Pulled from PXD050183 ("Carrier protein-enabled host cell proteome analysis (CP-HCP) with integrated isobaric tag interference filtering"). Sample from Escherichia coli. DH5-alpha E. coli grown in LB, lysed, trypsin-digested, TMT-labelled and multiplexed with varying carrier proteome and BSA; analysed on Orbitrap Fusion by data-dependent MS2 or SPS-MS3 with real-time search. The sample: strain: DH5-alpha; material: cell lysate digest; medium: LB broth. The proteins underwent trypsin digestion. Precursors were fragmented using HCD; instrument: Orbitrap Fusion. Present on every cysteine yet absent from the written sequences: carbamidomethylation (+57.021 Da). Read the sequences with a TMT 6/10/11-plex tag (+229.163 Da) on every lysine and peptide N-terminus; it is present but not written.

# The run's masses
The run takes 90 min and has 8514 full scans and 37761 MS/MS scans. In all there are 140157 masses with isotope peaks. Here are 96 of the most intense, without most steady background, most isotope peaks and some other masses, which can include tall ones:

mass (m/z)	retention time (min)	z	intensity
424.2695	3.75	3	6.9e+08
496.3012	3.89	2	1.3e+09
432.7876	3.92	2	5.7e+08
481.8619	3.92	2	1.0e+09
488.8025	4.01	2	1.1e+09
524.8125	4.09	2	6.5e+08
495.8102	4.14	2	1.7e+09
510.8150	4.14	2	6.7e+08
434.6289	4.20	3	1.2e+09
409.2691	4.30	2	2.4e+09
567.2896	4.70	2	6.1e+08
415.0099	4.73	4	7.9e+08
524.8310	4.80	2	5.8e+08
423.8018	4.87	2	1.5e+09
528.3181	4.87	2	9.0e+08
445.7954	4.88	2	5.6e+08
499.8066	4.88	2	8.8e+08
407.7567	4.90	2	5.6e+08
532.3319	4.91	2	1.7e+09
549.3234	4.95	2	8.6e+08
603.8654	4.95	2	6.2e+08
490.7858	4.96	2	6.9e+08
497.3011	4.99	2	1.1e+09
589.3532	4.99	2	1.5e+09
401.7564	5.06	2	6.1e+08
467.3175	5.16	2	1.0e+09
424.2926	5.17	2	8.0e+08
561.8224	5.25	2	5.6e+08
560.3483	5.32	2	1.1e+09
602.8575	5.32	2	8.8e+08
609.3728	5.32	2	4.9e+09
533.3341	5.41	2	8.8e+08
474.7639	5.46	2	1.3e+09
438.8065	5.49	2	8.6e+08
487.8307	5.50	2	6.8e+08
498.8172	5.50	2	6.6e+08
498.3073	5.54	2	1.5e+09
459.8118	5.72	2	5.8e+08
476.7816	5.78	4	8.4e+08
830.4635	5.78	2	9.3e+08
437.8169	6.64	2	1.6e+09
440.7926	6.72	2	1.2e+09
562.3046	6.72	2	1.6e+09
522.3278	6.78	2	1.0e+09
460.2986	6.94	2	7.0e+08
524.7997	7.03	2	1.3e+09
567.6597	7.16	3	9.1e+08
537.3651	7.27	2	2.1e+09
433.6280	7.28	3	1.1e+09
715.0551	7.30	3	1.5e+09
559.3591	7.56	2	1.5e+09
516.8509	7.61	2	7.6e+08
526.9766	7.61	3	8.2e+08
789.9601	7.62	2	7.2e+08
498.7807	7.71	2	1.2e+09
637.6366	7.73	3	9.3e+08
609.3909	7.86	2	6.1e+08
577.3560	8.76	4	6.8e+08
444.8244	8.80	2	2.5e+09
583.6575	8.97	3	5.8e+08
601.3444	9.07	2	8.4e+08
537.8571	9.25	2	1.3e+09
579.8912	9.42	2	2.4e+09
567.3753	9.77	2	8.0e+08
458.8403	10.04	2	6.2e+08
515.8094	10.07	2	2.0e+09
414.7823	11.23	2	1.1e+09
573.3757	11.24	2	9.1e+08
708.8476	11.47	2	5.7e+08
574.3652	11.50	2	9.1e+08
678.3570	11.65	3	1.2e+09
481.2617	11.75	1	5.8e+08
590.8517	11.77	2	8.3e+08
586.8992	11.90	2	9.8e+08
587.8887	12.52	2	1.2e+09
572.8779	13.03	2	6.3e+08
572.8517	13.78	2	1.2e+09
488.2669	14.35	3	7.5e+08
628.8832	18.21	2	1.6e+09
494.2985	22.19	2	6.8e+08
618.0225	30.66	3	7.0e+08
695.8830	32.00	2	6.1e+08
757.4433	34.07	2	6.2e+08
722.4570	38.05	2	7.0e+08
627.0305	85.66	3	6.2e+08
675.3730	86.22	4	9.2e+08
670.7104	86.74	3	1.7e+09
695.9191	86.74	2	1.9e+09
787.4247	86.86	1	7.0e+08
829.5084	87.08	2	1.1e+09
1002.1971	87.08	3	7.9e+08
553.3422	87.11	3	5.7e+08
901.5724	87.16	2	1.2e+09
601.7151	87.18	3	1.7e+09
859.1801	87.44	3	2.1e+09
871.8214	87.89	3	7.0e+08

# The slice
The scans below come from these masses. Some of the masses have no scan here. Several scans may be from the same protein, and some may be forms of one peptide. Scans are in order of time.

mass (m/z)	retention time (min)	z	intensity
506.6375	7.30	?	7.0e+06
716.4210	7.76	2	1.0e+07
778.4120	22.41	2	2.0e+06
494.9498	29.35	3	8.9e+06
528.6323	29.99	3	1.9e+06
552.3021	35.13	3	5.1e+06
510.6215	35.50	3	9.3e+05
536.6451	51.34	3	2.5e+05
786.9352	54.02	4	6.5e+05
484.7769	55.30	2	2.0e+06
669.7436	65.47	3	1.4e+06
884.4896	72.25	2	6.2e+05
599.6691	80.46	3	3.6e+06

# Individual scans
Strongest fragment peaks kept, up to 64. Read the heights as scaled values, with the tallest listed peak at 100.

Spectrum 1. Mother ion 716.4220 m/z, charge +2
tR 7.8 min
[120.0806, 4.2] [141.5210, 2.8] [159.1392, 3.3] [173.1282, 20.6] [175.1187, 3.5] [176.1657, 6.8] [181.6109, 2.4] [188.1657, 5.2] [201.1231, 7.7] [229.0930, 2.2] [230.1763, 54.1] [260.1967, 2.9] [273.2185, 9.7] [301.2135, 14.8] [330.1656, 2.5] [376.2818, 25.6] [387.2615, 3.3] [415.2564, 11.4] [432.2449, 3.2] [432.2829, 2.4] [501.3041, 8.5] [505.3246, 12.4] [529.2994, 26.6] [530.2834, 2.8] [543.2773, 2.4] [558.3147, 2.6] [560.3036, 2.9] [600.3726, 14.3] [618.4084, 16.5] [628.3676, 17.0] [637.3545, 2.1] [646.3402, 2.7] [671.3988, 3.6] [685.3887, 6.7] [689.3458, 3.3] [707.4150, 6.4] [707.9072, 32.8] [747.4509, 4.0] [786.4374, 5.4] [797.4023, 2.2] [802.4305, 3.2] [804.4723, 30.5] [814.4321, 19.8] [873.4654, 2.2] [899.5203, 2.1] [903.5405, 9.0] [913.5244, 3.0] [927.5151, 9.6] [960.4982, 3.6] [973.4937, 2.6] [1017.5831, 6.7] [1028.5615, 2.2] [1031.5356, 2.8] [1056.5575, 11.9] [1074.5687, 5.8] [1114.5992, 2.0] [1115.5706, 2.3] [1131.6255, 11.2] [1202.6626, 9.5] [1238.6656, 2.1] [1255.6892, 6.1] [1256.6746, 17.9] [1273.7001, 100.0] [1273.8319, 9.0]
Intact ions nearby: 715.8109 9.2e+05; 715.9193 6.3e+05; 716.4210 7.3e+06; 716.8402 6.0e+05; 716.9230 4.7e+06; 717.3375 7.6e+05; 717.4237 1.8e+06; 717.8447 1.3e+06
Top candidate: ANNVGELEK (99%)
Protein: Uncharacterized protein YibN (yibN, P0AG29)
Fragment matches: 376.2818 is y1, 505.3246 is y2, 618.4084 is y3, 747.4509 is y4, 804.4723 is y5, 903.5405 is y6, 1017.5831 is y7, 1131.6255 is y8, 301.2135 is b1, 415.2564 is b2, 529.2994 is b3, 628.3676 is b4, 685.3887 is b5, 814.4321 is b6, 927.5151 is b7, 1056.5575 is b8, 1114.5992 is y8-NH3, 797.4023 is b6-NH3, 273.2185 is a1, 387.2615 is a2, 501.3041 is a3, 600.3726 is a4, 786.4374 is a6, 899.5203 is a7, 1028.5615 is a8, 707.4150 is precursor-H2O²⁺, 707.9072 is precursor-NH3²⁺, 229.0930 is int(NN)

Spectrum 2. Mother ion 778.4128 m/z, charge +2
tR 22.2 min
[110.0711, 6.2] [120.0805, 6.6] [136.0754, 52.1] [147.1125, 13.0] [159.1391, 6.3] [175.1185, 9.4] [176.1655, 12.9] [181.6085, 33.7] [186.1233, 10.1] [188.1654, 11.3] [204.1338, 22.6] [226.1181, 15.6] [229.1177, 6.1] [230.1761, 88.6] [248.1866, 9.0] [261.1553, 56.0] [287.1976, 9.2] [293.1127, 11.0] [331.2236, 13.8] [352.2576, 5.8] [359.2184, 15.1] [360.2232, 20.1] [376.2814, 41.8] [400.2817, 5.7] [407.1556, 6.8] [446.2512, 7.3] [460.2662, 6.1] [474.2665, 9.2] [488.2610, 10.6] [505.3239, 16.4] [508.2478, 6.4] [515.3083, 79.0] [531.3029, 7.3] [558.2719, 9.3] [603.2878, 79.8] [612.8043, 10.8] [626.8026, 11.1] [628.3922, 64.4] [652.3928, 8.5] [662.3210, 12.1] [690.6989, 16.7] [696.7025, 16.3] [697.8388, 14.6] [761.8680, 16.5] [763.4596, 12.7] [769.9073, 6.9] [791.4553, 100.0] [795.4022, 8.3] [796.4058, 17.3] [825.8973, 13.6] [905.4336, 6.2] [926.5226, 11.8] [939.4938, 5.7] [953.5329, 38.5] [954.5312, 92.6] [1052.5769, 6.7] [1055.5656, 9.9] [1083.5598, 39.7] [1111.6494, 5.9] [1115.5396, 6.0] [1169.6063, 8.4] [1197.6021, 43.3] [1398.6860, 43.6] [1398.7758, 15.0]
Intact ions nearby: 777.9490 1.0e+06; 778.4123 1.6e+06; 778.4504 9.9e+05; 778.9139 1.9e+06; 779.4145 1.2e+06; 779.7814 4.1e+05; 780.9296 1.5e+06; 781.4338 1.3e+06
Top candidate: EEDPGFFEK (99%)
Protein: Carbonic anhydrase 2 (can, P61517)
Fragment matches: 376.2814 is y1, 505.3239 is y2, 652.3928 is y3, 953.5329 is y6, 1197.6021 is y8, 359.2184 is b1, 488.2610 is b2, 603.2878 is b3, 331.2236 is a1, 460.2662 is a2, 769.9073 is precursor-NH3²⁺, 120.0805 is immonium F

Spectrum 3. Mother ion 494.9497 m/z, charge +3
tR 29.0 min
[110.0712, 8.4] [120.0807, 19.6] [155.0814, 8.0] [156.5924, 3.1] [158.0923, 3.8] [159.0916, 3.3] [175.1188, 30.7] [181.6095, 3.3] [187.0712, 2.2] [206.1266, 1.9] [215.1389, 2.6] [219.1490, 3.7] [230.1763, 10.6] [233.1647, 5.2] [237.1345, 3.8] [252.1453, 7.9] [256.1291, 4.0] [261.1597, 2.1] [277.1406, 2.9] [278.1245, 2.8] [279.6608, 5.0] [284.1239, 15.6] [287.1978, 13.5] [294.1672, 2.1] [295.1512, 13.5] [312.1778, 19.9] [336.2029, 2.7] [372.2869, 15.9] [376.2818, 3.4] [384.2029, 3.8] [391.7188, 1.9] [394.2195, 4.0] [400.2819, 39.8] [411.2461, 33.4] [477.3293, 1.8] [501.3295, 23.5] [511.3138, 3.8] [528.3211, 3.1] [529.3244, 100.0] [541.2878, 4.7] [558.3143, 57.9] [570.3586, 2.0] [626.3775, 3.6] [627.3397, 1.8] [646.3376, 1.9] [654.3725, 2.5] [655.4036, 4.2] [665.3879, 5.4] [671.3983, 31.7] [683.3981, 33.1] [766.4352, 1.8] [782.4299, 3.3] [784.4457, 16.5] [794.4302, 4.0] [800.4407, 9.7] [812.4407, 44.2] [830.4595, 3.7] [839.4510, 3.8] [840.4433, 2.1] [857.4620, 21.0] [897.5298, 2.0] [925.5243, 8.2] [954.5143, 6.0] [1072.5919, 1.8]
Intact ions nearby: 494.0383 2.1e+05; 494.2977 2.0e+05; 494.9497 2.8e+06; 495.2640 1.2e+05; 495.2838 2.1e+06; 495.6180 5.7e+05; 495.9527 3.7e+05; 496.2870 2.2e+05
Top candidate: GLEPGELFVHR (99%)
Protein: Carbonic anhydrase 2 (can, P61517)
Fragment matches: 175.1188 is y1, 312.1778 is y2, 156.5924 is y2²⁺, 411.2461 is y3, 206.1266 is y3²⁺, 558.3143 is y4, 279.6608 is y4²⁺, 671.3983 is y5, 336.2029 is y5²⁺, 800.4407 is y6, 857.4620 is y7, 954.5143 is y8, 683.3981 is b5, 812.4407 is b6, 925.5243 is b7, 1072.5919 is b8, 158.0923 is y1-NH3, 294.1672 is y2-H2O, 295.1512 is y2-NH3, 394.2195 is y3-NH3, 541.2878 is y4-NH3, 654.3725 is y5-NH3, 782.4299 is y6-H2O, 391.7188 is y6-H2O²⁺, 839.4510 is y7-H2O, 840.4433 is y7-NH3, 665.3879 is b5-H2O, 794.4302 is b6-H2O, 897.5298 is a7, 155.0814 is int(PG), 187.0712 is int(GE), 233.1647 is int(LF-CO), 237.1345 is int(VH), 261.1597 is int(LF), 284.1239 is int(EPG), 384.2029 is int(FVH), 110.0712 is immonium H, 120.0807 is immonium F

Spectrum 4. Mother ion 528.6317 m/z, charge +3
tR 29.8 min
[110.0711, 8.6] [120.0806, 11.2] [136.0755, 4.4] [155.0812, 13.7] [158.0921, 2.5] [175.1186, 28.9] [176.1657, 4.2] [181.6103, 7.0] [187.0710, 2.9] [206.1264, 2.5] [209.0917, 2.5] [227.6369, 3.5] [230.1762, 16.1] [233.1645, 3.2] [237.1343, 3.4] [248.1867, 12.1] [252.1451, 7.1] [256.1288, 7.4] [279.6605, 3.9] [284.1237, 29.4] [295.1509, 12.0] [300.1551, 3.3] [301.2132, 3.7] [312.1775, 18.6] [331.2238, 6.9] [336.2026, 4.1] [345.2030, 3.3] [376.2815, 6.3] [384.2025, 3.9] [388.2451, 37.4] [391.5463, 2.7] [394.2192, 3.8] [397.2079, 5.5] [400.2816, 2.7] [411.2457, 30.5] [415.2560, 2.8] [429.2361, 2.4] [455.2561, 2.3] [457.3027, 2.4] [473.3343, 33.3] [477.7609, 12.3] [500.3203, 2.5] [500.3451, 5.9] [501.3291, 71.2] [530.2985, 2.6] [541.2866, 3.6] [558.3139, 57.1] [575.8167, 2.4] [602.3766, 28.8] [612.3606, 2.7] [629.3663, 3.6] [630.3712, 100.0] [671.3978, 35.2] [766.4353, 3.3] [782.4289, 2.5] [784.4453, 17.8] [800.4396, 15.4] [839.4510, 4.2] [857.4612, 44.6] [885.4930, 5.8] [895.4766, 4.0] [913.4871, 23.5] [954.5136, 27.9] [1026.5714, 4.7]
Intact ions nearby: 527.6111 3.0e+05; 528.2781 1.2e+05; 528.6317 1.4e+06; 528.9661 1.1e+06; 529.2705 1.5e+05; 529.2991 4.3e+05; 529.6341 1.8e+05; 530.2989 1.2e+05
Compared with scan 3, this peptide measures about 101.05 Da heavier. The peaks in common include that scan's y3²⁺, y4, y4²⁺, y5, y5²⁺, y6, y7 and y8. Shifted by that mass: scan 3's b5 to 784.4453 (b6 here), b6 to 913.4871 (b7 here), b7 to 1026.5714 (b8 here).
Top candidate: TGLEPGELFVHR (99%)
Protein: Carbonic anhydrase 2 (can, P61517)
Fragment matches: 175.1186 is y1, 312.1775 is y2, 411.2457 is y3, 206.1264 is y3²⁺, 558.3139 is y4, 279.6605 is y4²⁺, 671.3978 is y5, 336.2026 is y5²⁺, 800.4396 is y6, 857.4612 is y7, 429.2361 is y7²⁺, 954.5136 is y8, 477.7609 is y8²⁺, 630.3712 is b4, 784.4453 is b6, 913.4871 is b7, 1026.5714 is b8, 158.0921 is y1-NH3, 295.1509 is y2-NH3, 394.2192 is y3-NH3, 541.2866 is y4-NH3, 782.4289 is y6-H2O, 839.4510 is y7-H2O, 612.3606 is b4-H2O, 766.4353 is b6-H2O, 895.4766 is b7-H2O, 885.4930 is a7, 155.0812 is int(PG), 187.0710 is int(GE), 237.1343 is int(VH), 284.1237 is int(EPG), 300.1551 is int(GLE), 384.2025 is int(FVH), 397.2079 is int(GLEP), 110.0711 is immonium H, 120.0806 is immonium F

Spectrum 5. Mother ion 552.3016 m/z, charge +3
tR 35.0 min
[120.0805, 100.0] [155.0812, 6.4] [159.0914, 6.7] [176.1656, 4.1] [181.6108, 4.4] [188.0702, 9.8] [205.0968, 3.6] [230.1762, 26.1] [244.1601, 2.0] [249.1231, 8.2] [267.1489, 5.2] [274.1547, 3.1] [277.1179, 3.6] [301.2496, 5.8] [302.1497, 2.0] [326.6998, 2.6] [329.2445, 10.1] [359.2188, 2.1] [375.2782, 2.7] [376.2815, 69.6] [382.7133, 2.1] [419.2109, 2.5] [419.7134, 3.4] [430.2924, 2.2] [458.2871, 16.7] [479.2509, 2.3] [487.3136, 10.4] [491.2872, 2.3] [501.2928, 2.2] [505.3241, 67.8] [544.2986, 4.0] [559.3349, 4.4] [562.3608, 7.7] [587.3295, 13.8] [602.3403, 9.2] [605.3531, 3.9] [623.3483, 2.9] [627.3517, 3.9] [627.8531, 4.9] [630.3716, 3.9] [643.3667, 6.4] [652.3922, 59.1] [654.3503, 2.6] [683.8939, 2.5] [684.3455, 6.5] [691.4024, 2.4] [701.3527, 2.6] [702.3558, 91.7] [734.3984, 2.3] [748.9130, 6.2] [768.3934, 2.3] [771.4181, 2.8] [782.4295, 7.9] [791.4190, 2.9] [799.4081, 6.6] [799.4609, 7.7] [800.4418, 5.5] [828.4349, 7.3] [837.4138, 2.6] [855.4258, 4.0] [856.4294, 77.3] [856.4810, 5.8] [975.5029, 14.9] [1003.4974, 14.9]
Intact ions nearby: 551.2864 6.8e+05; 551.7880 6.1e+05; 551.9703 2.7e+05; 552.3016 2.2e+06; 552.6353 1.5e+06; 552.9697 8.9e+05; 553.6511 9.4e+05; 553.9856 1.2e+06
Relative to scan 2, this peptide measures about 99.07 Da heavier. Shared peaks include scan 2's y1, y2 and y3. Moved by the same mass: that scan's b1 to 458.2871 (b2 here), b2 to 587.3295 (b3 here), b3 to 702.3558 (b4 here).
Top candidate: VEEDPGFFEK (99%)
Protein: Carbonic anhydrase 2 (can, P61517)
Fragment matches: 376.2815 is y1, 505.3241 is y2, 652.3922 is y3, 326.6998 is y3²⁺, 799.4609 is y4, 856.4810 is y5, 329.2445 is b1, 458.2871 is b2, 587.3295 is b3, 702.3558 is b4, 799.4081 is b5, 856.4294 is b6, 1003.4974 is b7, 487.3136 is y2-H2O, 244.1601 is y2-H2O²⁺, 782.4295 is y4-NH3, 684.3455 is b4-H2O, 301.2496 is a1, 430.2924 is a2, 559.3349 is a3, 771.4181 is a5, 828.4349 is a6, 975.5029 is a7, 155.0812 is int(PG), 205.0968 is int(GF), 249.1231 is int(FE-CO), 277.1179 is int(FE), 302.1497 is int(PGF), 120.0805 is immonium F

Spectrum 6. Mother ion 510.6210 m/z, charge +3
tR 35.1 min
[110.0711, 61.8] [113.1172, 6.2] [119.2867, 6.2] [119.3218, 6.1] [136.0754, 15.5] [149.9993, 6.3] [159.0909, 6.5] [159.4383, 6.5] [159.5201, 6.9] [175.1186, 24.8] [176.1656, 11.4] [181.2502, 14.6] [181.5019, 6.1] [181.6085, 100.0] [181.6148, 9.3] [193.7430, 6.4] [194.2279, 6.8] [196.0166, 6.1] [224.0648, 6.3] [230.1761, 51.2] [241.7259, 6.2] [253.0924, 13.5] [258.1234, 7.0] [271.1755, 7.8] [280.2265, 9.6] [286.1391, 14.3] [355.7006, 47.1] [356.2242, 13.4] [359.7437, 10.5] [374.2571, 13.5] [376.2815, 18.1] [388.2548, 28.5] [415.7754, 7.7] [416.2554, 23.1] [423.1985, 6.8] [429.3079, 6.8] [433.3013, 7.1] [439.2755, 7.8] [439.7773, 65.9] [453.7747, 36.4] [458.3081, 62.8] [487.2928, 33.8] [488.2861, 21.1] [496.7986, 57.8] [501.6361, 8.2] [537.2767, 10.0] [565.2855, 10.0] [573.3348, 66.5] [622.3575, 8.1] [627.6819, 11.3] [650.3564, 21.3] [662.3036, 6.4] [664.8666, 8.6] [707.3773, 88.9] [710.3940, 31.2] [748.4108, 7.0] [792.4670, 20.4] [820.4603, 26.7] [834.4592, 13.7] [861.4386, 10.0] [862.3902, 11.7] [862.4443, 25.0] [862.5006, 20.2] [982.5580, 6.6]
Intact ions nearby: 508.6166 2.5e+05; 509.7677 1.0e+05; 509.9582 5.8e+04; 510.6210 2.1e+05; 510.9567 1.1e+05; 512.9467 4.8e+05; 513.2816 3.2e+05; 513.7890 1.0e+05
Top candidate: WAYGIHDGLLR (99%)
Protein: Carbonic anhydrase 2 (can, P61517)
Fragment matches: 175.1186 is y1, 458.3081 is y4, 573.3348 is y5, 710.3940 is y6, 355.7006 is y6²⁺, 416.2554 is b1, 487.2928 is b2, 650.3564 is b3, 707.3773 is b4, 820.4603 is b5, 565.2855 is b8²⁺, 271.1755 is y2-NH3, 862.5006 is y8-H2O, 388.2548 is a1, 622.3575 is a3, 792.4670 is a5, 253.0924 is int(HD), 286.1391 is int(DGL), 423.1985 is int(GIHD), 110.0711 is immonium H, 136.0754 is immonium Y, 159.0909 is immonium W

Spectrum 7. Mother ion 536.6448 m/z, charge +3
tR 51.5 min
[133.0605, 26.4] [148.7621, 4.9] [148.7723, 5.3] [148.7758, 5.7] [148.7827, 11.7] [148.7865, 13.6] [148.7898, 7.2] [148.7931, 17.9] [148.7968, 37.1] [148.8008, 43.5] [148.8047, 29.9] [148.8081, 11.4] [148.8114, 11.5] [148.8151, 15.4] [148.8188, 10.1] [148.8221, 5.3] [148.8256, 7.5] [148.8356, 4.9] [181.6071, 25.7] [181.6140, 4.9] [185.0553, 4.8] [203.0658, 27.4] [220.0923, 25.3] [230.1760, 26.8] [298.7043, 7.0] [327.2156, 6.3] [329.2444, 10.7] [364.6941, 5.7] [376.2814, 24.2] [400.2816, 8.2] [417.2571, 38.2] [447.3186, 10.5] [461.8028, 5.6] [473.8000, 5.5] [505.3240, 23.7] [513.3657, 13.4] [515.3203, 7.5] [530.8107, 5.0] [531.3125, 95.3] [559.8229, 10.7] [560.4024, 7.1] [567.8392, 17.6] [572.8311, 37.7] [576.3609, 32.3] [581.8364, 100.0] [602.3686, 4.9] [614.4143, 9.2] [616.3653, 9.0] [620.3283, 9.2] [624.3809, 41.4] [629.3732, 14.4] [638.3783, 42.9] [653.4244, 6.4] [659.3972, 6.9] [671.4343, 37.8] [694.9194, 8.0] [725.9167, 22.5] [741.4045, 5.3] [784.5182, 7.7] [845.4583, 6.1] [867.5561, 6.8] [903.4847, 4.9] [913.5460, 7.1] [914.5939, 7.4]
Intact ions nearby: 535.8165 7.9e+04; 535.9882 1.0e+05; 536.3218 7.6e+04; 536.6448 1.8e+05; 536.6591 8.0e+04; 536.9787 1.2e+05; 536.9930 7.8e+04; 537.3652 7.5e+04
Top candidate: MKDIDTLISN (99%)
Protein: Carbonic anhydrase 2 (can, P61517)
Fragment matches: 133.0605 is y1, 220.0923 is y2, 417.2571 is b3²⁺, 473.8000 is b4²⁺, 531.3125 is b5²⁺, 581.8364 is b6²⁺, 638.3783 is b7²⁺, 694.9194 is b8²⁺, 203.0658 is y2-NH3, 572.8311 is b6-H2O²⁺, 629.3732 is b7-H2O²⁺

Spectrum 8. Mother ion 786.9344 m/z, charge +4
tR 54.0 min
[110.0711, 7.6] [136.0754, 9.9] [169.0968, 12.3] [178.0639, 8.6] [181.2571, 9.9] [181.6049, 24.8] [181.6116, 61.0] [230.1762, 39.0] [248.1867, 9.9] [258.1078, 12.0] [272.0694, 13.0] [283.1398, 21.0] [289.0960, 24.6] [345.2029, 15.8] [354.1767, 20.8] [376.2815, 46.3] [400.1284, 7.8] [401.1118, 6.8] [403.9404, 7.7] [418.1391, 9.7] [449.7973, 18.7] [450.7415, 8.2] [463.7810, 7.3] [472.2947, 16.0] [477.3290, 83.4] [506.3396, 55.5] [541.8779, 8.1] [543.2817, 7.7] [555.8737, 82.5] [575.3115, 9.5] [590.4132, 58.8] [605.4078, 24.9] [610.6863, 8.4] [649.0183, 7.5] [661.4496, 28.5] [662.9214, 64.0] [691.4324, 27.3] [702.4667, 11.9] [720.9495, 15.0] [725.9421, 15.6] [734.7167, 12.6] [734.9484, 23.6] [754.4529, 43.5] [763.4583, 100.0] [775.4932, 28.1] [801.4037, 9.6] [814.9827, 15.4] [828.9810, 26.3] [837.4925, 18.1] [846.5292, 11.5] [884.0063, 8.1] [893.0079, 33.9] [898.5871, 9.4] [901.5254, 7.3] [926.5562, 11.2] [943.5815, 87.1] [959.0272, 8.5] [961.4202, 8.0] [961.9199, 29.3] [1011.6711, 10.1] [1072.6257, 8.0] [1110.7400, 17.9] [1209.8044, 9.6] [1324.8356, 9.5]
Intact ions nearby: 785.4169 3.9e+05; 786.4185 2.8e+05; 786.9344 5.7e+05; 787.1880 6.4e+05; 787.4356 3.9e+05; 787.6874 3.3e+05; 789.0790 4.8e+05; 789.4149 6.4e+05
Top candidate: DKPVIVVDGSGMQCQEPANALTK (99%)
Protein: Uncharacterized protein YibN (yibN, P0AG29)
Fragment matches: 376.2815 is y1, 477.3290 is y2, 590.4132 is y3, 661.4496 is y4, 775.4932 is y5, 846.5292 is y6, 943.5815 is y7, 472.2947 is y7²⁺, 1072.6257 is y8, 345.2029 is b1, 702.4667 is b2, 898.5871 is b4, 449.7973 is b4²⁺, 1011.6711 is b5, 506.3396 is b5²⁺, 1110.7400 is b6, 555.8737 is b6²⁺, 1209.8044 is b7, 605.4078 is b7²⁺, 1324.8356 is b8, 662.9214 is b8²⁺, 691.4324 is b9²⁺, 734.9484 is b10²⁺, 763.4583 is b11²⁺, 828.9810 is b12²⁺, 893.0079 is b13²⁺, 926.5562 is y7-NH3, 463.7810 is y7-NH3²⁺, 801.4037 is y12-H2O²⁺, 725.9421 is b10-H2O²⁺, 754.4529 is b11-H2O²⁺, 884.0063 is b13-H2O²⁺, 169.0968 is int(PA)

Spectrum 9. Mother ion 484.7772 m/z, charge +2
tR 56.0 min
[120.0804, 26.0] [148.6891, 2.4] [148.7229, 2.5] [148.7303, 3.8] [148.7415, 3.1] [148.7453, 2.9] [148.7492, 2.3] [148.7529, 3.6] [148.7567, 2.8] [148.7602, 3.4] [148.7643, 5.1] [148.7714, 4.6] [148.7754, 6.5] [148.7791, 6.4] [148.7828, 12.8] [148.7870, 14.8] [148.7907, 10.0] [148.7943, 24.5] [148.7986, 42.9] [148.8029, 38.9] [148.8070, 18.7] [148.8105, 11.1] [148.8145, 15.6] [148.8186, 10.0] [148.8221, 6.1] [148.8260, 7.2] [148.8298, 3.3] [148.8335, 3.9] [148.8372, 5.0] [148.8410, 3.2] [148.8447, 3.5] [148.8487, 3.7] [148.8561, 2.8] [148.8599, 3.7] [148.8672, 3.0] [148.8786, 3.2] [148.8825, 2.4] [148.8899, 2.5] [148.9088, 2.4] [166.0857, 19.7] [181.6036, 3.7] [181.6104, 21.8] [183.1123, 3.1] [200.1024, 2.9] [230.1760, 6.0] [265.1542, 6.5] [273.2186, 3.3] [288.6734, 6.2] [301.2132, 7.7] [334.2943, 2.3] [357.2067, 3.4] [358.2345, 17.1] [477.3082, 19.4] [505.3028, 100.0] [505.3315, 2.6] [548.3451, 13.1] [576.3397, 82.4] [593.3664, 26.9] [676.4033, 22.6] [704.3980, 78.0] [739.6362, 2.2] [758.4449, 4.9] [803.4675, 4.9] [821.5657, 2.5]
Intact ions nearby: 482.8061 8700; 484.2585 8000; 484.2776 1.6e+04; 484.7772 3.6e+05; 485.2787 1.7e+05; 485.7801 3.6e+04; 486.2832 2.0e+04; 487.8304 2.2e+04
Top candidate: AGFAQVF (95%)
Protein: Uncharacterized protein YibN (yibN, P0AG29)
Fragment matches: 166.0857 is y1, 265.1542 is y2, 301.2132 is b1, 358.2345 is b2, 505.3028 is b3, 576.3397 is b4, 704.3980 is b5, 803.4675 is b6, 273.2186 is a1, 477.3082 is a3, 548.3451 is a4, 676.4033 is a5, 120.0804 is immonium F

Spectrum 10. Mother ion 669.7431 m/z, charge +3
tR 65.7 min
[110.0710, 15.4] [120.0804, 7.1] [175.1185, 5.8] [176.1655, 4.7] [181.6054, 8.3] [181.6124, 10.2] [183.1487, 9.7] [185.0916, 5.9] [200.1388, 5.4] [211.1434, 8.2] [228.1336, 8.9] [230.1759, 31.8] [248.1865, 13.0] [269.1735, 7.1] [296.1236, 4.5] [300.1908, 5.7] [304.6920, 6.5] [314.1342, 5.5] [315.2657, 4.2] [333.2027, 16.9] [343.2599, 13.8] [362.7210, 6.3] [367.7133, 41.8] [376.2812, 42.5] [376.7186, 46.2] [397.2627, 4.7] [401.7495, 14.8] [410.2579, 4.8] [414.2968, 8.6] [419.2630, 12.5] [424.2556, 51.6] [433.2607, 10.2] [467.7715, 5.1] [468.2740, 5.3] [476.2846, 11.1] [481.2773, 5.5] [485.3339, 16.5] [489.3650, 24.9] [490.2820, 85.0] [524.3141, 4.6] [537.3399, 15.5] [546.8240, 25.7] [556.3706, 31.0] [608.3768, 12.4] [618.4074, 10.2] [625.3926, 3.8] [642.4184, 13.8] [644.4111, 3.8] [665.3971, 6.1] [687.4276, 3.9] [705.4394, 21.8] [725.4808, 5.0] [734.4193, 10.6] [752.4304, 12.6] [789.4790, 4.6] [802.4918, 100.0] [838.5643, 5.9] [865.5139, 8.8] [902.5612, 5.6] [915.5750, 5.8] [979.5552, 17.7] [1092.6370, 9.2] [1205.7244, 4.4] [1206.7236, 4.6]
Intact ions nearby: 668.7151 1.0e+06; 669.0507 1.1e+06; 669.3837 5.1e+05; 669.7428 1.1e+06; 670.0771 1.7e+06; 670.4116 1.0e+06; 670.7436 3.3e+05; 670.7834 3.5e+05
Top candidate: GHIAGSINLLPSEIK (99%)
Protein: Uncharacterized protein YibN (yibN, P0AG29)
Fragment matches: 376.2812 is y1, 489.3650 is y2, 618.4074 is y3, 705.4394 is y4, 802.4918 is y5, 401.7495 is y5²⁺, 915.5750 is y6, 424.2556 is b2, 537.3399 is b3, 269.1735 is b3²⁺, 608.3768 is b4, 304.6920 is b4²⁺, 665.3971 is b5, 333.2027 is b5²⁺, 752.4304 is b6, 376.7186 is b6²⁺, 865.5139 is b7, 433.2607 is b7²⁺, 979.5552 is b8, 490.2820 is b8²⁺, 1092.6370 is b9, 546.8240 is b9²⁺, 1205.7244 is b10, 687.4276 is y4-H2O, 734.4193 is b6-H2O, 367.7133 is b6-H2O²⁺, 481.2773 is b8-H2O²⁺, 183.1487 is int(LP-CO), 185.0916 is int(PS), 200.1388 is int(IN-CO), 211.1434 is int(LP), 228.1336 is int(IN), 296.1236 is int(PSE-H2O), 314.1342 is int(PSE), 110.0710 is immonium H, 1206.7236 is b10 isotope

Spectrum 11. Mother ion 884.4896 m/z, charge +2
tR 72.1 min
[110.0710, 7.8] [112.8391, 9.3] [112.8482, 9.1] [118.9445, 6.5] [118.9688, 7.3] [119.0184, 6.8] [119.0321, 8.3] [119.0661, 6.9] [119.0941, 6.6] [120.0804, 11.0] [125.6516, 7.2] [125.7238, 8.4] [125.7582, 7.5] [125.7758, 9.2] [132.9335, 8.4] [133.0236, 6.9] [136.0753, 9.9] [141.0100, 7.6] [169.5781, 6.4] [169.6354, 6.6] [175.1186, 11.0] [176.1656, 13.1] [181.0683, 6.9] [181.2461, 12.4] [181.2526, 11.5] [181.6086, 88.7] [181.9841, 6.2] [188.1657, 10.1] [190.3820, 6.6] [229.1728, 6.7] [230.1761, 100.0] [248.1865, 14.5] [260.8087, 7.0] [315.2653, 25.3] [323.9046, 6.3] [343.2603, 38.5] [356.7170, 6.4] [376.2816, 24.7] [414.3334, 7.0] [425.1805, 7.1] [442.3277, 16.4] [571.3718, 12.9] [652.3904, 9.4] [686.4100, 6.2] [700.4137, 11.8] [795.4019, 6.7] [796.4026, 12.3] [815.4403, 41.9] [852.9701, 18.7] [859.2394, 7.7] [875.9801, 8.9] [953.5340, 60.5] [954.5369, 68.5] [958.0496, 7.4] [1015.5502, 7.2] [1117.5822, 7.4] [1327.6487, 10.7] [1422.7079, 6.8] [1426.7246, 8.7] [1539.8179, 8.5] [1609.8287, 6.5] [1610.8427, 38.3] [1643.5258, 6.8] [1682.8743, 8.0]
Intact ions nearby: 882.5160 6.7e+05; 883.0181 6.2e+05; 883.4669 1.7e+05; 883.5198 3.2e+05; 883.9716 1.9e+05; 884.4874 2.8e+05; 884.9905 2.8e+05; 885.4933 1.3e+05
Relative to scan 5, the neutral mass is about 113.08 Da heavier. Recurring here: that scan's y1 and y3. Moved by the same mass: scan 5's b1 to 442.3277 (b2 here), b2 to 571.3718 (b3 here), b3 to 700.4137 (b4 here), b4 to 815.4403 (b5 here).
Top candidate: LVEEDPGFFEK (99%)
Protein: Carbonic anhydrase 2 (can, P61517)
Fragment matches: 376.2816 is y1, 652.3904 is y3, 953.5340 is y6, 343.2603 is b1, 442.3277 is b2, 571.3718 is b3, 700.4137 is b4, 815.4403 is b5, 315.2653 is a1, 414.3334 is a2, 875.9801 is precursor-NH3²⁺, 120.0804 is immonium F, 954.5369 is y6 isotope

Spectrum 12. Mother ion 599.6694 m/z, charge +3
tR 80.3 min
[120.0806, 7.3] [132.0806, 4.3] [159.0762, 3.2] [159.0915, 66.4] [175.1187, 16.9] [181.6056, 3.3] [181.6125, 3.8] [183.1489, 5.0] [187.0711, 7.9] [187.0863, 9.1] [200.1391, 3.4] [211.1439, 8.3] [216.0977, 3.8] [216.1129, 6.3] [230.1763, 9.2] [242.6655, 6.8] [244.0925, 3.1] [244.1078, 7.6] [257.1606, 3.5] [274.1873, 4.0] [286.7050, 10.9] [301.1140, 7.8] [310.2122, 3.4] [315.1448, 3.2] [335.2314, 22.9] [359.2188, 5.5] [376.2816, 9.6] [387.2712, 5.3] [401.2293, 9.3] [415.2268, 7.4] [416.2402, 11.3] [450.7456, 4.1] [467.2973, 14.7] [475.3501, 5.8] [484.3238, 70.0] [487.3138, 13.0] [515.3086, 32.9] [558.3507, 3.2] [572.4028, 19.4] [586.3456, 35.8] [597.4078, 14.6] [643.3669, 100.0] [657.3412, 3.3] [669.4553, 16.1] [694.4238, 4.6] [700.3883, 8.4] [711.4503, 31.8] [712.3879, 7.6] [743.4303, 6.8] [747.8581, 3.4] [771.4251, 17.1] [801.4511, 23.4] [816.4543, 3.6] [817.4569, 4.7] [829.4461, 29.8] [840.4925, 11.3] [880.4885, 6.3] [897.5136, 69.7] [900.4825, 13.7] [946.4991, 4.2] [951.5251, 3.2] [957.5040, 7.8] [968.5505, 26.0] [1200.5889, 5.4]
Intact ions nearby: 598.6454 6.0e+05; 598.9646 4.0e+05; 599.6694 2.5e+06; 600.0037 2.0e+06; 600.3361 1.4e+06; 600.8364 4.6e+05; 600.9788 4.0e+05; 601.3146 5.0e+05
Top candidate: EGVAGWAGENLPLVR (99%)
Protein: Uncharacterized protein YibN (yibN, P0AG29)
Fragment matches: 175.1187 is y1, 274.1873 is y2, 387.2712 is y3, 484.3238 is y4, 242.6655 is y4²⁺, 597.4078 is y5, 711.4503 is y6, 840.4925 is y7, 897.5136 is y8, 968.5505 is y9, 515.3086 is b3, 586.3456 is b4, 643.3669 is b5, 829.4461 is b6, 900.4825 is b7, 957.5040 is b8, 1200.5889 is b10, 257.1606 is y2-NH3, 467.2973 is y4-NH3, 694.4238 is y6-NH3, 880.4885 is y8-NH3, 951.5251 is y9-NH3, 487.3138 is a3, 801.4511 is a6, 159.0762 is int(GE-CO), 183.1489 is int(LP-CO), 187.0711 is int(GE), 211.1439 is int(LP), 216.0977 is int(EN-CO), 216.1129 is int(GW-CO), 244.0925 is int(EN), 244.1078 is int(GW), 301.1140 is int(GEN), 310.2122 is int(PLV), 315.1448 is int(AGW), 159.0915 is immonium W

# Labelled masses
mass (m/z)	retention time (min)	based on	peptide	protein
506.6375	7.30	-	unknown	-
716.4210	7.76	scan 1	ANNVGELEK	yibN
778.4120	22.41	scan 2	EEDPGFFEK	can
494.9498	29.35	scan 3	GLEPGELFVHR	can
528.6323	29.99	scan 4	TGLEPGELFVHR	can
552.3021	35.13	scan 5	VEEDPGFFEK	can
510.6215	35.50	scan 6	WAYGIHDGLLR	can
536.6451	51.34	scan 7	MKDIDTLISN	can
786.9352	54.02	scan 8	DKPVIVVDGSGMQCQEPANALTK	yibN
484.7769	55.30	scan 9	AGFAQVF	yibN
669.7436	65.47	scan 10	GHIAGSINLLPSEIK	yibN
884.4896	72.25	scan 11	LVEEDPGFFEK	can
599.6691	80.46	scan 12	EGVAGWAGENLPLVR	yibN

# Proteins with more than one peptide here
- Scans 1, 8, 9, 10 and 12: 5 peptides of Uncharacterized protein YibN (yibN, P0AG29). These scans cover residues 68-91, 94-123 and 127-141 of its 143 residues.
- Scans 2, 3, 4, 5, 6, 7 and 11: 7 peptides of Carbonic anhydrase 2 (can, P61517). These scans cover residues 1-10, 18-28, 53-64 and 179-189 of its 220 residues.